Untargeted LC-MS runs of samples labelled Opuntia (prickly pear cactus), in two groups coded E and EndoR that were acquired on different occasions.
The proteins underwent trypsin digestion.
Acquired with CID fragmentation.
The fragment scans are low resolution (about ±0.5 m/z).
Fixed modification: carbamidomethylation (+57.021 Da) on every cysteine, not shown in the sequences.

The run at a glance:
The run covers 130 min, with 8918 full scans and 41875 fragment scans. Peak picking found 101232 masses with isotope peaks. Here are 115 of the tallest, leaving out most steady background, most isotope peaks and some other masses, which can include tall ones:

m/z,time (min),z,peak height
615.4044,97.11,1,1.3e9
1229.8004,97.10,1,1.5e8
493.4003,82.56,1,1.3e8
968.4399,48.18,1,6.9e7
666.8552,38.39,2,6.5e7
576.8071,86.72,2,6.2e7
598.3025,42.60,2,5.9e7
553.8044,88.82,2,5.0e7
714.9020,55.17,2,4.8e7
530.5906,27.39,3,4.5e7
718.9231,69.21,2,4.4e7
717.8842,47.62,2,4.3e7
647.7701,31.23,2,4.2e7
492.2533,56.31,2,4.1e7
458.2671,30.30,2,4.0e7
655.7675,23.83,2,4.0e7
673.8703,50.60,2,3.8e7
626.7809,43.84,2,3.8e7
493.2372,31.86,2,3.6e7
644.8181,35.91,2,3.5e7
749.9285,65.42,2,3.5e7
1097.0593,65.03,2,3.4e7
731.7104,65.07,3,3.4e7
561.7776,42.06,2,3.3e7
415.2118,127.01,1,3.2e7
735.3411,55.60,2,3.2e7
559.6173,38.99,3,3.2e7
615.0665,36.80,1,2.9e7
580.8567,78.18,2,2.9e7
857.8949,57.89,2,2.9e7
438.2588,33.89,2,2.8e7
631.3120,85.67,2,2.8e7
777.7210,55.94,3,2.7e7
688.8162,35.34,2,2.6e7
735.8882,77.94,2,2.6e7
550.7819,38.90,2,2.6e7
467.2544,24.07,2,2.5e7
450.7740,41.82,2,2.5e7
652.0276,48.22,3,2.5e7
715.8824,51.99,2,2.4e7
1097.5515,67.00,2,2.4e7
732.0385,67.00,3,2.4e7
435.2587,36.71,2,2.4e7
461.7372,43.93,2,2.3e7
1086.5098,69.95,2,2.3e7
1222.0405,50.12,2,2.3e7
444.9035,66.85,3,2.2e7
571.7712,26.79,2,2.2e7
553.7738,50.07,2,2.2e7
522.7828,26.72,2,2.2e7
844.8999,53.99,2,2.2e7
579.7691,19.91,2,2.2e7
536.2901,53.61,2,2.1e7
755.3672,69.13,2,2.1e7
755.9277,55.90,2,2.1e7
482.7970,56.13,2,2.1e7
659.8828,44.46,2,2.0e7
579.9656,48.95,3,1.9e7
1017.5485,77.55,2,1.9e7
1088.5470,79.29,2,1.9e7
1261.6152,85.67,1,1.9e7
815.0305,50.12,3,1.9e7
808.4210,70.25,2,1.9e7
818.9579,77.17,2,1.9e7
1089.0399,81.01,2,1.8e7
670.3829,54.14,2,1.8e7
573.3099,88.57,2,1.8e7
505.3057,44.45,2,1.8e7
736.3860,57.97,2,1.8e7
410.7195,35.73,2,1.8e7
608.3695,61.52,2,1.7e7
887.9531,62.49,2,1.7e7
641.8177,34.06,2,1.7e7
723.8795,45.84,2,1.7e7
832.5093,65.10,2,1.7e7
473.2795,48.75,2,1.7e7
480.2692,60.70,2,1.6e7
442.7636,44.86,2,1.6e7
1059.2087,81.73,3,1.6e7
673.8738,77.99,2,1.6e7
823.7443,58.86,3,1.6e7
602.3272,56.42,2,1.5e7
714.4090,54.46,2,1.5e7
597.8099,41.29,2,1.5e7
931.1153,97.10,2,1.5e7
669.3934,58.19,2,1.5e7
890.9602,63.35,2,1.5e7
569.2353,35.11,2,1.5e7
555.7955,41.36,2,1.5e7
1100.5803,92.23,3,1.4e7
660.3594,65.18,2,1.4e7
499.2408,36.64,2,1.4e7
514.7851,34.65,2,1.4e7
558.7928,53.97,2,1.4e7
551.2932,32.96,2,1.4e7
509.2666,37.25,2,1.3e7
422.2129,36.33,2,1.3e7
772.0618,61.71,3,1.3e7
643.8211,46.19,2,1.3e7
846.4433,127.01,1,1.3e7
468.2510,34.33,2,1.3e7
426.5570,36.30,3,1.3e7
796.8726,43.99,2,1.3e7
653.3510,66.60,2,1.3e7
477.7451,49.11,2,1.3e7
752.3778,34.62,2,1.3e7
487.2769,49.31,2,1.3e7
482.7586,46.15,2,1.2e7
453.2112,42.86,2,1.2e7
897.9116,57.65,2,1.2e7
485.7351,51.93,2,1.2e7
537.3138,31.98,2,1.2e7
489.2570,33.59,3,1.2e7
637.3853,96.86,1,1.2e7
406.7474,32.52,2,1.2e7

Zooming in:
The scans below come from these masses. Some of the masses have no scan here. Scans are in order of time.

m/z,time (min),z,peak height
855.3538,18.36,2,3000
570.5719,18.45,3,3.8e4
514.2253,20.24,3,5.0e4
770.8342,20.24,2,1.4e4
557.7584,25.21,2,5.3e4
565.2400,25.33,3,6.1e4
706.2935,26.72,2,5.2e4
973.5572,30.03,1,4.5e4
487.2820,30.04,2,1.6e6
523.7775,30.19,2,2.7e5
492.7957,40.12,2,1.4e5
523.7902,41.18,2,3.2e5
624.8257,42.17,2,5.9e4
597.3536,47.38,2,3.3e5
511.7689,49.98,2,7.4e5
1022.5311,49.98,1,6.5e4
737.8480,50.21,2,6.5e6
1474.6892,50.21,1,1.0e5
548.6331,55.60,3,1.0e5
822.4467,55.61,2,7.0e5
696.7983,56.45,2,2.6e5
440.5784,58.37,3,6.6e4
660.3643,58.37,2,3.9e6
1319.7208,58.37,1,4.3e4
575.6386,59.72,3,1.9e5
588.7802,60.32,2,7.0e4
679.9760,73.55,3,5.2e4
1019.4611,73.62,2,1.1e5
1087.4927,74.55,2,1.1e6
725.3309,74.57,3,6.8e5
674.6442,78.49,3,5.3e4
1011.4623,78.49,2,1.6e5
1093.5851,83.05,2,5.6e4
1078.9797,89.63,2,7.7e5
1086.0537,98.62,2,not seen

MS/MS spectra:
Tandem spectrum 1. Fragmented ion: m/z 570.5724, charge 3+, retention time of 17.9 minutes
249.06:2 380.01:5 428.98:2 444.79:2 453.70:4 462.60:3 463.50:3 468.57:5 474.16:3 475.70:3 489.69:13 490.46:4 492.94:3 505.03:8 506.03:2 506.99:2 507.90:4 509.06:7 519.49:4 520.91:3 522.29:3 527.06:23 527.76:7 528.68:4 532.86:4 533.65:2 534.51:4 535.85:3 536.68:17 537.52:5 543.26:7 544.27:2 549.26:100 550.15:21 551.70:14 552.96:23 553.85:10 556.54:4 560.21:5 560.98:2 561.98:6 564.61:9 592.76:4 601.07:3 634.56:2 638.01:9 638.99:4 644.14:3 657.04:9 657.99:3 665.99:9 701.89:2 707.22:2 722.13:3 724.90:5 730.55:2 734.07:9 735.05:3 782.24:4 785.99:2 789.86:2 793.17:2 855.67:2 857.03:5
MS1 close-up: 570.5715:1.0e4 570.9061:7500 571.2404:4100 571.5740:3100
Peaks accounted for: 380.01 [b3], 489.69 [y12^3], 509.06 [b4], 527.06 [b9^2], 536.68 [y9^2], 552.96 [y4-NH3], 553.85 [y4-NH3 isotope], 564.61 [prec-H2O^3], 601.07 [y10^2], 638.01 [b5], 657.04 [y5], 657.99 [y5 isotope], 665.99 [y11^2], 734.07 [y12^2], 785.99 [y6], 857.03 [y7]
Shortlist:
1. (ac)-AEHEESKAESM(ox)M(ox)EK (confident)

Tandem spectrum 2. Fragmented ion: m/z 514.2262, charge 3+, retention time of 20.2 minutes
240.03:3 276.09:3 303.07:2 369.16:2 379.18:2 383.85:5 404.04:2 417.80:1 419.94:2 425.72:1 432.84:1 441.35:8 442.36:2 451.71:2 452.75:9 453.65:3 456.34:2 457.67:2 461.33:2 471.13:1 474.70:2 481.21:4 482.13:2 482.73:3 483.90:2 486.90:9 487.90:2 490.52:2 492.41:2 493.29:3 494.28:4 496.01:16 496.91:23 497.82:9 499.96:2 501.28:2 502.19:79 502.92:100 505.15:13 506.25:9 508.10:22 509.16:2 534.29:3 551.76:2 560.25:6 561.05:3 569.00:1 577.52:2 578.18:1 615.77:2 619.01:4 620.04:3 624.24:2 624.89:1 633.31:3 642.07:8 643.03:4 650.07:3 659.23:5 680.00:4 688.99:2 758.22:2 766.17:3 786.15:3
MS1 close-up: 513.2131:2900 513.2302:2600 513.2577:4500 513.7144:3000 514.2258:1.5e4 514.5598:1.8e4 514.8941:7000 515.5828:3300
Peaks accounted for: 240.03 [b2-H2O], 276.09 [y2], 404.04 [y3], 452.75 [b7-H2O^2], 505.15 [y4], 508.10 [prec-H2O^3], 534.29 [y8^2], 766.17 [y6]
Shortlist:
1. EKESWDM(ox)NTQEK (confident)

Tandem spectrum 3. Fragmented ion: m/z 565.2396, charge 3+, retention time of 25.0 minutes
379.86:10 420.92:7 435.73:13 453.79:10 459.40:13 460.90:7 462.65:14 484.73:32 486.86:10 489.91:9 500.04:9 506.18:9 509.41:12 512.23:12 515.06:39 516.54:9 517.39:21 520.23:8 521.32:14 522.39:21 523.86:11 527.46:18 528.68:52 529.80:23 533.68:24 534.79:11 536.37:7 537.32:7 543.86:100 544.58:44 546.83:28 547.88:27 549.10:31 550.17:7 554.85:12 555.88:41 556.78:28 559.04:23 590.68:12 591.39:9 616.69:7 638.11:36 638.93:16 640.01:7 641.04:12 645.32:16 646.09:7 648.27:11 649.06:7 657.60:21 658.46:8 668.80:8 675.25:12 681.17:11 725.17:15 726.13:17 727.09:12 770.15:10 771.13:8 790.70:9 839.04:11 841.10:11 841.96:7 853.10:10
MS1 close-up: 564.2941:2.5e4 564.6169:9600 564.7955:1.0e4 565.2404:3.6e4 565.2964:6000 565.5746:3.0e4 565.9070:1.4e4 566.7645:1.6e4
Compared with scan 1, the neutral mass is about 16.00 Da lighter. Recurring here: scan 1's b5 and b9^2. Moved by the same mass, divided by the ion's charge: scan 1's y6 to 770.15, y9^2 to 528.68, y12^3 to 484.73.
Peaks accounted for: 462.65 [b8^2], 484.73 [y12^3], 527.46 [b9^2], 528.68 [y9^2], 536.37 [y4-H2O], 638.11 [b5], 638.93 [b5 isotope], 725.17 [b6], 770.15 [y6]
Shortlist:
1. (ac)-AEHEESKAESMM(ox)EK (possible)
2. (ac)-AEHEESKAESM(ox)MEK (possible)
The fragments leave the site open.

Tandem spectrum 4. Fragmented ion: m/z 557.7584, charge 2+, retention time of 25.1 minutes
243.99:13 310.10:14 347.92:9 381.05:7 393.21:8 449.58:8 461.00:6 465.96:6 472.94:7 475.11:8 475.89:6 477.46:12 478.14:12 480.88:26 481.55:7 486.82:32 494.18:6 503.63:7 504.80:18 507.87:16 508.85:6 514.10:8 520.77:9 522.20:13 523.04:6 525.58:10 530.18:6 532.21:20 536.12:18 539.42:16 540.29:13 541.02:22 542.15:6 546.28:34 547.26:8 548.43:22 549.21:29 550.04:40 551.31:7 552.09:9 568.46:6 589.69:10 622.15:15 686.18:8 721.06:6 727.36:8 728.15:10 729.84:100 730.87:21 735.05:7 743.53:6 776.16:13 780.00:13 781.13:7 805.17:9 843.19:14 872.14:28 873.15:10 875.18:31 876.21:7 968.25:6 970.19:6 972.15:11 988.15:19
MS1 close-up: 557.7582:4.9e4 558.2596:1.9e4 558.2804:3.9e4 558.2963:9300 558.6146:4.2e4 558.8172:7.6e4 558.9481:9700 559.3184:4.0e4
Peaks accounted for: 243.99 [a3], 310.10 [y2], 381.05 [y3], 486.82 [y8^2], 494.18 [y4], 522.20 [y9^2], 728.15 [y6], 805.17 [b8], 843.19 [y7], 968.25 [b9]
Shortlist:
1. AAEDSM(ox)LAYK (confident)

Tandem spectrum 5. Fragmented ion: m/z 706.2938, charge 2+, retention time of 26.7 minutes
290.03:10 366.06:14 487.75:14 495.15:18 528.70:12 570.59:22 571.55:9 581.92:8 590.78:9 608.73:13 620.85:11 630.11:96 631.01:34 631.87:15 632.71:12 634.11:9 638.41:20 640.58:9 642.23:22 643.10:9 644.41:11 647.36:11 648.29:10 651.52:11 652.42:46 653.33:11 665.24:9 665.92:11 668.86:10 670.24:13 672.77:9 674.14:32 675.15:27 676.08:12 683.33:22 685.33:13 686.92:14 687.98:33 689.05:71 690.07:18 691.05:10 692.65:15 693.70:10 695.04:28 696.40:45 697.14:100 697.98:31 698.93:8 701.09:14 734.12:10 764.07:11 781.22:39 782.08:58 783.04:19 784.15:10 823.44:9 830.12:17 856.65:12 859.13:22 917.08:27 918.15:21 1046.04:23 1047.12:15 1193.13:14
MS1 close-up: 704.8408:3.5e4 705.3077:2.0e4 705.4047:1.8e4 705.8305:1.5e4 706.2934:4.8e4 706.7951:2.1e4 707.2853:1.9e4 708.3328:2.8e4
Peaks accounted for: 290.03 [y2], 366.06 [b3], 495.15 [b4], 581.92 [b5], 630.11 [y5], 631.01 [y5 isotope], 697.14 [prec-H2O^2], 701.09 [y6], 764.07 [b7-H2O], 782.08 [b7], 783.04 [b7 isotope], 830.12 [y7], 917.08 [y8], 1046.04 [y9], 1047.12 [y9 isotope], 1193.13 [y10]
Shortlist:
1. M(ox)AFESEAPQDDR (confident)

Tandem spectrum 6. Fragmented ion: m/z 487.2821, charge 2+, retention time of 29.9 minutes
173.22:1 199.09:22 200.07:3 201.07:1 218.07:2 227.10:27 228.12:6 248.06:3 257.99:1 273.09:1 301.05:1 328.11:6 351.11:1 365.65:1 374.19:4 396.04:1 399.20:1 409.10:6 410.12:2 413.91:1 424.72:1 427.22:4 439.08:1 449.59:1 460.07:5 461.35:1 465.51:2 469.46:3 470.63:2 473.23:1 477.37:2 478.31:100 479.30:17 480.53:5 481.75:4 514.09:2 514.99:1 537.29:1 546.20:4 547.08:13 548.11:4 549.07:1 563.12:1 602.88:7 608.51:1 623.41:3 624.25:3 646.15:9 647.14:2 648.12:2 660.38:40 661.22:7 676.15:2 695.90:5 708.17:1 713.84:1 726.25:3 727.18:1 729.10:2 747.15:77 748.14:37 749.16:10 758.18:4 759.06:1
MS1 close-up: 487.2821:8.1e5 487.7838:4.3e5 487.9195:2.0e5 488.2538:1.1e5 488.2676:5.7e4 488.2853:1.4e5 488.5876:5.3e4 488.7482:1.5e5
Peaks accounted for: 199.09 [a2], 227.10 [b2], 248.06 [y2], 328.11 [b3], 374.19 [y7^2], 409.10 [b4-H2O], 410.12 [b4-H2O isotope], 427.22 [b4], 460.07 [y4], 478.31 [prec-H2O^2], 514.09 [b5], 547.08 [y5], 548.11 [y5 isotope], 646.15 [y6], 647.14 [y6 isotope], 726.25 [b7], 727.18 [b7 isotope], 747.15 [y7], 748.14 [y7 isotope]
Shortlist:
1. LITVSPDTK (confident)

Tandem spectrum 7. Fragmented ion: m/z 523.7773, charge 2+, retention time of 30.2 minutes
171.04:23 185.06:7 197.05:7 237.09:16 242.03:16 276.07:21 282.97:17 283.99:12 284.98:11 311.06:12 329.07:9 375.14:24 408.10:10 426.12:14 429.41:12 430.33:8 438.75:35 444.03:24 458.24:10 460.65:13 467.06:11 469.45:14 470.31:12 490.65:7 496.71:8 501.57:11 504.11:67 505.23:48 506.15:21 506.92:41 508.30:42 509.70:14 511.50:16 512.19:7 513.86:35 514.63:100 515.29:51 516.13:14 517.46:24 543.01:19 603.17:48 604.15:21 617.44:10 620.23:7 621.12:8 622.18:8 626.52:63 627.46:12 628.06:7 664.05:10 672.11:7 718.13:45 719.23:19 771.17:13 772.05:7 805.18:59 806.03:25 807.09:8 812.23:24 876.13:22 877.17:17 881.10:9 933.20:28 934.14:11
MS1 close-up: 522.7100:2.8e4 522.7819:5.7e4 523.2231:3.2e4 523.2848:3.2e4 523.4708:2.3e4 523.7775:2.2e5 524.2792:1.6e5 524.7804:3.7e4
Peaks accounted for: 171.04 [b2], 242.03 [b3], 276.07 [y2], 311.06 [b4-H2O], 329.07 [b4], 375.14 [y3], 426.12 [b5-H2O], 438.75 [y8^2], 444.03 [b5], 467.06 [y9^2], 504.11 [y4], 514.63 [prec-H2O^2], 543.01 [b6], 603.17 [y5], 604.15 [y5 isotope], 672.11 [b7], 718.13 [y6], 719.23 [y6 isotope], 771.17 [b8], 772.05 [b8 isotope], 805.18 [y7], 806.03 [y7 isotope], 876.13 [y8], 933.20 [y9], 934.14 [y9 isotope]
Shortlist:
1. LGASDVEVTR (confident)

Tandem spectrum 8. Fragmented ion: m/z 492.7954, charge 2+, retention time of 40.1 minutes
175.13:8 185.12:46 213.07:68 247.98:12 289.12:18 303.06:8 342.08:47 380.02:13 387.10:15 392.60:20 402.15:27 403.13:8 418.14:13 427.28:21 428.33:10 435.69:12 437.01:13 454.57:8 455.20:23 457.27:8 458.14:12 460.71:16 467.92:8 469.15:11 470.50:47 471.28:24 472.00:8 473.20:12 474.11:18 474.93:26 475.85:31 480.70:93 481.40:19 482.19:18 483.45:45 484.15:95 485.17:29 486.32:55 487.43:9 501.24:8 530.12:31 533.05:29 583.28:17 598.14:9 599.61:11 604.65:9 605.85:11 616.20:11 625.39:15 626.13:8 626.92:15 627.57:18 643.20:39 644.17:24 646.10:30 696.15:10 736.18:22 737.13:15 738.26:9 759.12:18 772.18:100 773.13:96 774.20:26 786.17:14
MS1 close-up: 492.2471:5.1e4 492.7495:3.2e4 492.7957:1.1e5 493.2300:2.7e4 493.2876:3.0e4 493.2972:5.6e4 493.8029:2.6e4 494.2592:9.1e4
Peaks accounted for: 175.13 [y1], 185.12 [a2], 213.07 [b2], 289.12 [y2], 342.08 [b3], 402.15 [y3], 403.13 [y3 isotope], 455.20 [b4], 484.15 [prec-H2O^2], 530.12 [y4], 583.28 [b5], 626.13 [y5-NH3], 643.20 [y5], 772.18 [y6]
Shortlist:
1. IVELQLNR (unlikely)
2. IVEIQLNR (unlikely)
3. LVELQLNR (unlikely)
The I/L forms fit the peaks equally well.

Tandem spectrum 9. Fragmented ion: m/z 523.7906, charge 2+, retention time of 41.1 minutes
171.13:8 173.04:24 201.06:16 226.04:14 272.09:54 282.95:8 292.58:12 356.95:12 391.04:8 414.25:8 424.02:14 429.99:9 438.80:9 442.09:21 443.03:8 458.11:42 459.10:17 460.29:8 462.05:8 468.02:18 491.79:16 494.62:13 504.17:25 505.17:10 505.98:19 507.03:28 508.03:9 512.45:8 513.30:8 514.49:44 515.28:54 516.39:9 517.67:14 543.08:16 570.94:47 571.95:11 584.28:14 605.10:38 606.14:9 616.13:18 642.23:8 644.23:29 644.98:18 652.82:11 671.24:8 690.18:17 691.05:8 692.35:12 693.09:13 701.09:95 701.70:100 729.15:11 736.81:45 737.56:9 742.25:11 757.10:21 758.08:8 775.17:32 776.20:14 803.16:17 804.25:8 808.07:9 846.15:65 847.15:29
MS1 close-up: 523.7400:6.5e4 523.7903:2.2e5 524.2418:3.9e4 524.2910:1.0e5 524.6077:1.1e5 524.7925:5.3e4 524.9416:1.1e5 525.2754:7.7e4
Peaks accounted for: 173.04 [a2], 201.06 [b2], 272.09 [b3], 391.04 [y3], 424.02 [b5-H2O or y8^2], 442.09 [b5], 443.03 [b5 isotope], 504.17 [y4], 505.17 [y4 isotope], 514.49 [prec-H2O^2], 543.08 [b6], 605.10 [y5], 606.14 [y5 isotope], 775.17 [y7], 776.20 [y7 isotope], 846.15 [y8], 847.15 [y8 isotope]
Shortlist:
1. SLAGITIDEK (probable)

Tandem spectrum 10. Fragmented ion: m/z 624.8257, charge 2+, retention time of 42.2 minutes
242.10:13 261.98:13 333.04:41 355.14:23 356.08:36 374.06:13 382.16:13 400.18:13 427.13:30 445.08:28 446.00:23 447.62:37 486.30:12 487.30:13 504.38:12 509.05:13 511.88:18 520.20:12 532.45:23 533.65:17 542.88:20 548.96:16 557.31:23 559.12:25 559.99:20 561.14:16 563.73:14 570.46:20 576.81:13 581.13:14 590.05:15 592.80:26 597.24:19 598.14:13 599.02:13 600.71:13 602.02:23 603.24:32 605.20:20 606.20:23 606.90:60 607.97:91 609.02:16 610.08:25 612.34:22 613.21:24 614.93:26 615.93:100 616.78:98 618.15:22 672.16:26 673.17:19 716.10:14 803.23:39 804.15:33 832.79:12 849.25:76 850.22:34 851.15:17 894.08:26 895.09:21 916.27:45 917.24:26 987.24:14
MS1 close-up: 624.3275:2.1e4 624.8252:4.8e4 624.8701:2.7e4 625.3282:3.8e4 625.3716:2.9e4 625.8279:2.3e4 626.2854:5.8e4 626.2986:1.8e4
Peaks accounted for: 261.98 [b2], 333.04 [b3], 427.13 [y4-H2O], 445.08 [y4], 446.00 [b4], 559.12 [y5], 615.93 [prec-H2O^2], 672.16 [y6 or b6-H2O], 803.23 [y7], 916.27 [y8], 917.24 [y8 isotope], 987.24 [y9]
Shortlist:
1. M(ox)NALMLNQGLK (probable)

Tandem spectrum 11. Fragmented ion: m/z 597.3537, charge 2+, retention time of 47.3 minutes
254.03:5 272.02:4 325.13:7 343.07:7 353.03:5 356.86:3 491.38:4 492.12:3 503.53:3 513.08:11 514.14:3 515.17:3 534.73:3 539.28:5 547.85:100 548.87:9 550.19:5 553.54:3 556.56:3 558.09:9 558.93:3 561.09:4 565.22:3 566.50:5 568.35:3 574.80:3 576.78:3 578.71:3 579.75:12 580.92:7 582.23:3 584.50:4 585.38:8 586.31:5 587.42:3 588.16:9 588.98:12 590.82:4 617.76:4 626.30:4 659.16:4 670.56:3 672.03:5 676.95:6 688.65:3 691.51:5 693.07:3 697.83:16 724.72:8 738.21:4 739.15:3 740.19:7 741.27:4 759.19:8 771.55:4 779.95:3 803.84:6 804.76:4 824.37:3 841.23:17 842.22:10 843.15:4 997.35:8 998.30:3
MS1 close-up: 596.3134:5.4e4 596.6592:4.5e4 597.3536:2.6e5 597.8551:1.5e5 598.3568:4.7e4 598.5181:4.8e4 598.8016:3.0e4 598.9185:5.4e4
Peaks accounted for: 272.02 [y2], 343.07 [y3], 353.03 [b4], 513.08 [y5], 514.14 [y5 isotope], 547.85 [y11^2], 550.19 [b6-H2O], 588.16 [prec-H2O^2], 588.98 [prec-NH3^2], 626.30 [y6], 738.21 [b8], 740.19 [y7], 741.27 [y7 isotope], 841.23 [y8], 842.22 [y8 isotope], 997.35 [y10], 998.30 [y10 isotope]
Shortlist:
1. VPGVTNLGLAPR (confident)

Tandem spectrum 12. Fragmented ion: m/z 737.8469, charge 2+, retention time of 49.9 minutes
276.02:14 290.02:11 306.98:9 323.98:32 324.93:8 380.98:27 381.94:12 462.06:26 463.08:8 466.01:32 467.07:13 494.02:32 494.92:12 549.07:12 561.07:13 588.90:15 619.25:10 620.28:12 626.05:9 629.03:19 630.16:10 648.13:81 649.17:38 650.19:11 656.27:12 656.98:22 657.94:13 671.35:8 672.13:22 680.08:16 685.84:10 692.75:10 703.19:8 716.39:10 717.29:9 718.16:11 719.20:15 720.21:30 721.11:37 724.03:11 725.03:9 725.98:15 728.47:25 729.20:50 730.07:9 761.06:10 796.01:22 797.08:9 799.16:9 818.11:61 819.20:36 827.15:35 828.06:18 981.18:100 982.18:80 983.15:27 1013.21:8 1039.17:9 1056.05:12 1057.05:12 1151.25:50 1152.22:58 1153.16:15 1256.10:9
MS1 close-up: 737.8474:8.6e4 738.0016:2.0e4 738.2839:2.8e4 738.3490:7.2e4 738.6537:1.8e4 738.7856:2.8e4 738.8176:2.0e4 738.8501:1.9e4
Peaks accounted for: 276.02 [y2], 323.98 [b2], 380.98 [b3], 462.06 [y4], 463.08 [y4 isotope], 466.01 [a4], 494.02 [b4], 494.92 [b4 isotope], 561.07 [y5], 629.03 [a5], 648.13 [y6], 649.17 [y6 isotope], 656.27 [y12^2], 656.98 [b5], 657.94 [b5 isotope], 761.06 [y7], 818.11 [y8], 819.20 [y8 isotope], 827.15 [b7], 828.06 [b7 isotope], 981.18 [y9], 982.18 [y9 isotope], 1013.21 [b9], 1151.25 [y11]
Shortlist:
1. YCGIYGISVGEEK (confident)

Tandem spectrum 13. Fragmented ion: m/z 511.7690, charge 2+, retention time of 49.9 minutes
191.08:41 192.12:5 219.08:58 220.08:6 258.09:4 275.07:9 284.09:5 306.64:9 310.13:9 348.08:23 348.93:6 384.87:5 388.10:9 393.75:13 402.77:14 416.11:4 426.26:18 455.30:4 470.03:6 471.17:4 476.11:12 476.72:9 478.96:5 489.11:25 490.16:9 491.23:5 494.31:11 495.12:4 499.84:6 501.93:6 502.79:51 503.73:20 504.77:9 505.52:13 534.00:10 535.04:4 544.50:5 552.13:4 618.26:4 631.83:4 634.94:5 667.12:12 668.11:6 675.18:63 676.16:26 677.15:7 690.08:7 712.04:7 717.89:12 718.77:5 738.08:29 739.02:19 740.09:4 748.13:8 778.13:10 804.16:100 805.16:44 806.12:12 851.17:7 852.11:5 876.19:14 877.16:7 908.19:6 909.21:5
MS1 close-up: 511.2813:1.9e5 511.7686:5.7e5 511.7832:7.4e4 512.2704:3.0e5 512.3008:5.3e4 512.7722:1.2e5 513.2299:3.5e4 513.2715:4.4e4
Peaks accounted for: 191.08 [a2], 219.08 [b2], 275.07 [y2], 348.08 [b3], 388.10 [y3], 402.77 [y6^2], 476.11 [y7^2], 489.11 [y4], 490.16 [y4 isotope], 502.79 [prec-H2O^2], 534.00 [b4], 535.04 [b4 isotope], 675.18 [y5], 676.16 [y5 isotope], 748.13 [b6], 804.16 [y6], 805.16 [y6 isotope], 876.19 [b7], 877.16 [b7 isotope]
Shortlist:
1. AFEWTLQK (confident)

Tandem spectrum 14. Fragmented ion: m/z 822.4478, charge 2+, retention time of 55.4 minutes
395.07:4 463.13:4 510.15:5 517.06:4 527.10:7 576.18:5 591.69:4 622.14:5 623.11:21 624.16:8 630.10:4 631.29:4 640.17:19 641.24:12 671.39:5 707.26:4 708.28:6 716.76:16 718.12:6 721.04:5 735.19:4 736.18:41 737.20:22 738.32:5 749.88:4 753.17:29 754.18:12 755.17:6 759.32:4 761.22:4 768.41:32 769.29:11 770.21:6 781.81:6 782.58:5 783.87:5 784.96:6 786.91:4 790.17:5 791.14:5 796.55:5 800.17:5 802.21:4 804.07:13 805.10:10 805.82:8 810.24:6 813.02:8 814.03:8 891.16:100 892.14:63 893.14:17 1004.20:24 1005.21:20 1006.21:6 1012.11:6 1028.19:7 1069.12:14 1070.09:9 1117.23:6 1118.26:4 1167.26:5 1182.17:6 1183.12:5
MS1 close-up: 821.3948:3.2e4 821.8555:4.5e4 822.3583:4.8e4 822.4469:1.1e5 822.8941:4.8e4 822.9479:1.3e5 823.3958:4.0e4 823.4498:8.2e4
Peaks accounted for: 395.07 [b4-H2O], 510.15 [b5-NH3], 527.10 [b5], 623.11 [b6-NH3], 624.16 [b6-NH3 isotope], 640.17 [b6], 735.19 [b7-H2O], 736.18 [b7-NH3], 737.20 [b7-NH3 isotope], 753.17 [b7], 754.18 [b7 isotope], 813.02 [prec-H2O^2], 891.16 [y9], 892.14 [y9 isotope], 1004.20 [y10], 1005.21 [y10 isotope]
Shortlist:
1. LLDANLIPTATASESK (probable)

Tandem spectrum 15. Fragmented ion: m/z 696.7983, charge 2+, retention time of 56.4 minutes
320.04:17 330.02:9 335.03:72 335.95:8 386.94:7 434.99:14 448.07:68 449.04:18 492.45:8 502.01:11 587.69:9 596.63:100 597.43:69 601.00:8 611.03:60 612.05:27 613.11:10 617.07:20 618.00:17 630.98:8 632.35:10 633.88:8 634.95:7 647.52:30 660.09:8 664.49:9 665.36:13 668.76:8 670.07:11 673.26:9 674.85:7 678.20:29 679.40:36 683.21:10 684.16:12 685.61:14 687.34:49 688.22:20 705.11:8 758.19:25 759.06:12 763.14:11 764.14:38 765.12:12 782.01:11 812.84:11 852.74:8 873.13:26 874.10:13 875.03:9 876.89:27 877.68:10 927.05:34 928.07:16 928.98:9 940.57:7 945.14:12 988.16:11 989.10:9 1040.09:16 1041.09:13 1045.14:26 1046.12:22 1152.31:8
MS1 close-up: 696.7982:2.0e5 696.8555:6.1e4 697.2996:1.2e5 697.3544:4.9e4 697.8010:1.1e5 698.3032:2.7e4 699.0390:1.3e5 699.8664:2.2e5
Peaks accounted for: 320.04 [a3], 330.02 [b3-H2O], 335.03 [y2], 386.94 [b4-H2O], 448.07 [y3], 449.04 [y3 isotope], 502.01 [b5-H2O], 596.63 [y9^2], 611.03 [y4], 612.05 [y4 isotope], 617.07 [b6-H2O], 632.35 [y10^2], 687.34 [prec-H2O^2], 758.19 [y5], 759.06 [y5 isotope], 764.14 [b7-H2O], 765.12 [b7-H2O isotope], 782.01 [b7], 873.13 [y6], 874.10 [y6 isotope], 927.05 [b8-H2O], 928.07 [b8-H2O isotope], 945.14 [b8], 988.16 [y7], 989.10 [y7 isotope], 1045.14 [y8], 1046.12 [y8 isotope]
Shortlist:
1. EAFGDDFYICR (confident)

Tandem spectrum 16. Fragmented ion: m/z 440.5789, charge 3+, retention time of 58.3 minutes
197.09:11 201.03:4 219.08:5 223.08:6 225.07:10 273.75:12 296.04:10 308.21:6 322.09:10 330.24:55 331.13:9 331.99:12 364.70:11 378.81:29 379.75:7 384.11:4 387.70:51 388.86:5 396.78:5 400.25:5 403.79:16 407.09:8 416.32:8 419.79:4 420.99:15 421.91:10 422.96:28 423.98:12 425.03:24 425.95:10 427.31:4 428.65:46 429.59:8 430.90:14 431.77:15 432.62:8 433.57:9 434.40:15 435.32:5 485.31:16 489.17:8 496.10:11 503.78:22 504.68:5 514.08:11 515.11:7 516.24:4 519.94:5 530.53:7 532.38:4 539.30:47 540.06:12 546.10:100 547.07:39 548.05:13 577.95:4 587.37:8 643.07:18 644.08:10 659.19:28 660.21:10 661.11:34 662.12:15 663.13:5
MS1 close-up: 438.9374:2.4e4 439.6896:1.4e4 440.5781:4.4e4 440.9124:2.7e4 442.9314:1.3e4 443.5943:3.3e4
Peaks accounted for: 273.75 [y5^2], 296.04 [b3-H2O], 330.24 [y6^2], 387.70 [b7^2], 403.79 [y7^2], 425.03 [b4-H2O], 489.17 [y4], 496.10 [b5-H2O], 503.78 [y9^2], 514.08 [b5], 539.30 [y10^2], 546.10 [y5], 547.07 [y5 isotope], 659.19 [y6], 660.21 [y6 isotope], 661.11 [b6], 662.12 [b6 isotope]
Shortlist:
1. EIAEAFLGQTIK (confident)

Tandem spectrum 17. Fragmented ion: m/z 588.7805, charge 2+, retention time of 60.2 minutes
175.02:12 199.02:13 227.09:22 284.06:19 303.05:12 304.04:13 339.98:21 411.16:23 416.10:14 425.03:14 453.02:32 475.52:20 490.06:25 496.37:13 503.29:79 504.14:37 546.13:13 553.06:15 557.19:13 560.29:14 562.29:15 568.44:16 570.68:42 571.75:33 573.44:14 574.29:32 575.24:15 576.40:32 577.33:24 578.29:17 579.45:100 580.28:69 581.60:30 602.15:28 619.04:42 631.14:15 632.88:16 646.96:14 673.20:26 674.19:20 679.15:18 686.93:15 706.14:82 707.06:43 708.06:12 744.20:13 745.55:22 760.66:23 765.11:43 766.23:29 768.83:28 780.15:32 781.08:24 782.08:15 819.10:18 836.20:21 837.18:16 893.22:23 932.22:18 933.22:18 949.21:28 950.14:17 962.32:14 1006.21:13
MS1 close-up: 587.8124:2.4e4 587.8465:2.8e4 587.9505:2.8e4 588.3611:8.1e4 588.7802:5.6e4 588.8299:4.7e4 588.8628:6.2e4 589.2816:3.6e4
Peaks accounted for: 175.02 [y1], 304.04 [y2], 339.98 [b3-H2O], 453.02 [b4-H2O], 490.06 [y3], 579.45 [prec-H2O^2], 602.15 [y4-NH3], 619.04 [y4], 706.14 [y5], 707.06 [y5 isotope], 819.10 [y6], 932.22 [y7]
Shortlist:
1. EDLLSEWER (confident)

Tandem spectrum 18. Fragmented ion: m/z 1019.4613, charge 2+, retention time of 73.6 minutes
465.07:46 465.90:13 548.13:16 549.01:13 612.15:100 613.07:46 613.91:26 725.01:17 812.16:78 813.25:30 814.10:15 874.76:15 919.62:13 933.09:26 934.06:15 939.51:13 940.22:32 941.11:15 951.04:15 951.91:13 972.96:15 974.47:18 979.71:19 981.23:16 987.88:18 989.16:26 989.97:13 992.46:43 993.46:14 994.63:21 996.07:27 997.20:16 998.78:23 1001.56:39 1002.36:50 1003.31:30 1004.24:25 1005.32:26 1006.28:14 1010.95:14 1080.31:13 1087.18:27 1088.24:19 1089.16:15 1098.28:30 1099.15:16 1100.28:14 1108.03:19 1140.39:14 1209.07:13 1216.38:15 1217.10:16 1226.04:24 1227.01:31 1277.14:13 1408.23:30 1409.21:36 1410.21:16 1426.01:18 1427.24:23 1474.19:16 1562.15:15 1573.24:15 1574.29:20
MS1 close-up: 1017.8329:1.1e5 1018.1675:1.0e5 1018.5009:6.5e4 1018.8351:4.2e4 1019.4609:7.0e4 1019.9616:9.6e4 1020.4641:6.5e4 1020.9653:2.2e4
Peaks accounted for: 465.07 [y4], 465.90 [y4 isotope], 612.15 [y5], 613.07 [y5 isotope], 725.01 [y6], 812.16 [y7], 813.25 [y7 isotope], 933.09 [b8-H2O], 934.06 [b8-H2O isotope], 940.22 [y8], 941.11 [y8 isotope], 951.04 [b8], 1080.31 [b9-H2O], 1087.18 [y9], 1088.24 [y9 isotope], 1098.28 [b9], 1099.15 [b9 isotope], 1216.38 [y10]
Shortlist:
1. EAYLSEEEFQSIFGM(ox)NK (confident)

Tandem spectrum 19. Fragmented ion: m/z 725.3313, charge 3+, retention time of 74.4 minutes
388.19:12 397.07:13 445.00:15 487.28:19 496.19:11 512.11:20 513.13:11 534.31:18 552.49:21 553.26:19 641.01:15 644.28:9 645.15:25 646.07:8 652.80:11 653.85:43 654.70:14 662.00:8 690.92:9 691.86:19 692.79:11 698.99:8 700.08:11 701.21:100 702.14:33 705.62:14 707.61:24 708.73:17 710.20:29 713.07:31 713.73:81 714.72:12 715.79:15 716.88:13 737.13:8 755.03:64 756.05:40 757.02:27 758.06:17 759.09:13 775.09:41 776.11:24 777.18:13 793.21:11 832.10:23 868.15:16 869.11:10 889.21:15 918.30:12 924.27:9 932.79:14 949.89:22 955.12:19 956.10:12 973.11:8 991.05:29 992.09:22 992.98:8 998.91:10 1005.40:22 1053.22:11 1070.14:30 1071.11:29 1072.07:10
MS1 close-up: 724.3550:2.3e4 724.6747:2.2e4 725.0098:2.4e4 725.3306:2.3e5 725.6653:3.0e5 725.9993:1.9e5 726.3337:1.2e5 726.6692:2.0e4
Peaks accounted for: 397.07 [y3], 496.19 [b9^2], 512.11 [y4], 552.49 [b10^2], 641.01 [y5], 653.85 [b12^2], 662.00 [b6], 700.08 [y12^2], 701.21 [b13-H2O^2], 710.20 [b13^2], 755.03 [y6], 756.05 [y6 isotope], 775.09 [b7], 776.11 [b7 isotope], 868.15 [y7], 869.11 [y7 isotope], 889.21 [b16^2], 932.79 [b17^2], 955.12 [y8], 956.10 [y8 isotope], 991.05 [b9], 992.09 [b9 isotope], 1070.14 [y9]
Shortlist:
1. QAFDEAISELDSLNEDSYK (confident)

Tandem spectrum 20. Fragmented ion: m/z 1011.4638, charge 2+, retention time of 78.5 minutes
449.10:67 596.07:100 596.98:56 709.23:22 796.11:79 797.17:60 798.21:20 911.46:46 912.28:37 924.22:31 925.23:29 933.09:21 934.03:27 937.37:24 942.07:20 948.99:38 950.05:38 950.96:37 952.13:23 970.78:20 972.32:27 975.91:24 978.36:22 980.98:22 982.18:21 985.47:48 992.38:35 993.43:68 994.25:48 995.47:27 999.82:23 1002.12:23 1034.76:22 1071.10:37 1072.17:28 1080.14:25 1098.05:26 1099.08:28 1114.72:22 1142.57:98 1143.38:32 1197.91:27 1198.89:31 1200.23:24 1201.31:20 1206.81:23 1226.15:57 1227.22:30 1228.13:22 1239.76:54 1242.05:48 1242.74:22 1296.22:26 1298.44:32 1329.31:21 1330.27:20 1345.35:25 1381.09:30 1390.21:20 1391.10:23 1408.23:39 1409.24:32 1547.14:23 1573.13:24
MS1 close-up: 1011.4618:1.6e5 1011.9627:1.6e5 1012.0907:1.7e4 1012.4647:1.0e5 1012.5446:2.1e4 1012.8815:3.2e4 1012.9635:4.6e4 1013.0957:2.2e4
Relative to scan 18, this peptide measures about 16.00 Da lighter. Recurring here: that scan's b9. Shifted by that mass: scan 18's y4 to 449.10, y5 to 596.07, y6 to 709.23, y7 to 796.11, y8 to 924.22.
Peaks accounted for: 449.10 [y4], 596.07 [y5], 709.23 [y6], 796.11 [y7], 911.46 [y15^2], 924.22 [y8], 933.09 [b8-H2O], 1002.12 [prec-H2O^2], 1071.10 [y9], 1072.17 [y9 isotope], 1080.14 [b9-H2O], 1098.05 [b9], 1200.23 [y10], 1201.31 [y10 isotope], 1226.15 [b10], 1227.22 [b10 isotope], 1296.22 [b11-NH3], 1329.31 [y11], 1330.27 [y11 isotope]
Shortlist:
1. EAYLSEEEFQSIFGMNK (confident)

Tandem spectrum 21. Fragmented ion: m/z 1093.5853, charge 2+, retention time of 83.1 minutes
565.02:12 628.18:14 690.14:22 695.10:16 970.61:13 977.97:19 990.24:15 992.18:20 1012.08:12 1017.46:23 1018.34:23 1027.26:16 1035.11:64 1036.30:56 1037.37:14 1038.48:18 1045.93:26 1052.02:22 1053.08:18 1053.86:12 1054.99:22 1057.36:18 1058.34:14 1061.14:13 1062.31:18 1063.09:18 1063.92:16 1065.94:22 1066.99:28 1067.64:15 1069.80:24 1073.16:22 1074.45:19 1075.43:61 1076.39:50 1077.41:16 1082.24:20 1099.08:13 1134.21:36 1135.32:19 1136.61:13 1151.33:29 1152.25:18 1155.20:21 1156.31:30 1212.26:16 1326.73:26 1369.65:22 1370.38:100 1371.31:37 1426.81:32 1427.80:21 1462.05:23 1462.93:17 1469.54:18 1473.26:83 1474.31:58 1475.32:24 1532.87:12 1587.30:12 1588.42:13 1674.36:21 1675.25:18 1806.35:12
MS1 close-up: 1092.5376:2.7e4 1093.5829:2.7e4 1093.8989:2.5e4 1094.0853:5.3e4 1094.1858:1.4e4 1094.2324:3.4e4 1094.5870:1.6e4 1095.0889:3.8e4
Peaks accounted for: 690.14 [y6], 695.10 [b7-H2O], 1035.11 [y9], 1134.21 [y10], 1135.32 [y10 isotope], 1151.33 [b11], 1152.25 [b11 isotope]
Shortlist:
1. GLDLLSNPELVETDPVISFK (unlikely)

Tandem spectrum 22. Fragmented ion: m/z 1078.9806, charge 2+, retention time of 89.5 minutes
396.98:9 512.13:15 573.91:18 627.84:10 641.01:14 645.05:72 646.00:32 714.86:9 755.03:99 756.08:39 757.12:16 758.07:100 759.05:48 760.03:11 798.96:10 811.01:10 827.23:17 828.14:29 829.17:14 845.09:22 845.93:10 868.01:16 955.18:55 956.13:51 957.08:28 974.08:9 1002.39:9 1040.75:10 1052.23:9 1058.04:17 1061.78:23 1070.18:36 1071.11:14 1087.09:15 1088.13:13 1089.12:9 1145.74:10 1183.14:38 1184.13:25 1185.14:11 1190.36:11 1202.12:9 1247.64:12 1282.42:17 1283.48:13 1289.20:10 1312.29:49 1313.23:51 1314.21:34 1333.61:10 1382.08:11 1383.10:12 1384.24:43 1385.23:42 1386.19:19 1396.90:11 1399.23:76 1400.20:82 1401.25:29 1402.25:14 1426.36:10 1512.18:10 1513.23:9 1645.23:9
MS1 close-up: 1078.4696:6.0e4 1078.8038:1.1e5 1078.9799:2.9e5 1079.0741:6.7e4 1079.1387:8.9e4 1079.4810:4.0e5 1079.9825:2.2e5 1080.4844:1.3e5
Against scan 19, this peptide measures about 17.03 Da lighter. The peaks in common include scan 19's y3, y5, y6, y7, y8 and y9. Moved by the same mass: scan 19's b6 to 645.05, b7 to 758.07, b9 to 974.08.
Peaks accounted for: 396.98 [y3], 573.91 [b5], 641.01 [y5], 645.05 [b6], 646.00 [b6 isotope], 755.03 [y6], 756.08 [y6 isotope], 758.07 [b7], 759.05 [b7 isotope], 827.23 [b8-H2O], 828.14 [b8-NH3], 829.17 [b8-NH3 isotope], 845.09 [b8], 845.93 [b8 isotope], 868.01 [y7], 955.18 [y8], 974.08 [b9], 1052.23 [y9-H2O], 1070.18 [y9], 1071.11 [y9 isotope], 1087.09 [b10], 1088.13 [b10 isotope], 1183.14 [y10], 1184.13 [y10 isotope], 1202.12 [b11], 1289.20 [b12], 1312.29 [y11], 1313.23 [y11 isotope], 1399.23 [y12], 1400.20 [y12 isotope]
Shortlist:
1. (pyro)-QAFDEAISELDSLNEDSYK (confident)

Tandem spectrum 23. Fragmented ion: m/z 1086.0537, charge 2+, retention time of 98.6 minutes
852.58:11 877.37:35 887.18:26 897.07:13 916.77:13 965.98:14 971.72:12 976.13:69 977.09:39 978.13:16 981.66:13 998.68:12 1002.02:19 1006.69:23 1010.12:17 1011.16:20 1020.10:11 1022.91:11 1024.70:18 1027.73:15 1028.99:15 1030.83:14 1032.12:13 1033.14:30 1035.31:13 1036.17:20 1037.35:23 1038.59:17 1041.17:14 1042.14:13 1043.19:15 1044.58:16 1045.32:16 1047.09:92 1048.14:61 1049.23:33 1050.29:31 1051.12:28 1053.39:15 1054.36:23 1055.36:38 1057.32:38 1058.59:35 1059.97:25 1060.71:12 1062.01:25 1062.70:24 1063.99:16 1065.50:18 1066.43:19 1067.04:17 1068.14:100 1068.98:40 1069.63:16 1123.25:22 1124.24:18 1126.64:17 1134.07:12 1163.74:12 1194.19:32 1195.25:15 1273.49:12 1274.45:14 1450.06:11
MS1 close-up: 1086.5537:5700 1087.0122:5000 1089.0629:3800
Peaks accounted for: none
Shortlist: unidentified

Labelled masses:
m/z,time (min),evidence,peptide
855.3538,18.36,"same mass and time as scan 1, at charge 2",(ac)-AEHEESKAESM(ox)M(ox)EK
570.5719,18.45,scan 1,(ac)-AEHEESKAESM(ox)M(ox)EK
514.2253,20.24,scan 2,EKESWDM(ox)NTQEK
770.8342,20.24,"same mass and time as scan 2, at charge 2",EKESWDM(ox)NTQEK
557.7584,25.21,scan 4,AAEDSM(ox)LAYK
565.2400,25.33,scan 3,(ac)-AEHEESKAESMM(ox)EK (site uncertain)
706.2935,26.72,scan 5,M(ox)AFESEAPQDDR
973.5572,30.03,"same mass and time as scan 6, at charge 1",LITVSPDTK
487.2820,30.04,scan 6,LITVSPDTK
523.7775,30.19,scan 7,LGASDVEVTR
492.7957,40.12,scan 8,IVELQLNR (I or L uncertain)
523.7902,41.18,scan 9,SLAGITIDEK
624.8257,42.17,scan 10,M(ox)NALMLNQGLK
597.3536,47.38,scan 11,VPGVTNLGLAPR
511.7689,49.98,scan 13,AFEWTLQK
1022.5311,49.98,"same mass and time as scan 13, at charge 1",AFEWTLQK
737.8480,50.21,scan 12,YCGIYGISVGEEK
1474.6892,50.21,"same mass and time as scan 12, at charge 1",YCGIYGISVGEEK
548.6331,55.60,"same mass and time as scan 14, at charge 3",LLDANLIPTATASESK
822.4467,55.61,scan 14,LLDANLIPTATASESK
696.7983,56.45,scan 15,EAFGDDFYICR
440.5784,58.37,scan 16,EIAEAFLGQTIK
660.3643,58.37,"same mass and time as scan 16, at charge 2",EIAEAFLGQTIK
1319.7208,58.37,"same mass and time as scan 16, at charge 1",EIAEAFLGQTIK
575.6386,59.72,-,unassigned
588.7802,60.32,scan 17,EDLLSEWER
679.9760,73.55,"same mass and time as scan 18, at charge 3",EAYLSEEEFQSIFGM(ox)NK
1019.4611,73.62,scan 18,EAYLSEEEFQSIFGM(ox)NK
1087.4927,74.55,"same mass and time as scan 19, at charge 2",QAFDEAISELDSLNEDSYK
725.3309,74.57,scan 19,QAFDEAISELDSLNEDSYK
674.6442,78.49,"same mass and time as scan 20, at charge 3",EAYLSEEEFQSIFGMNK
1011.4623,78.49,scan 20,EAYLSEEEFQSIFGMNK
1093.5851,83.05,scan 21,GLDLLSNPELVETDPVISFK (only a guess)
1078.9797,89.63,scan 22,(pyro)-QAFDEAISELDSLNEDSYK
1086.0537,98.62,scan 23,unassigned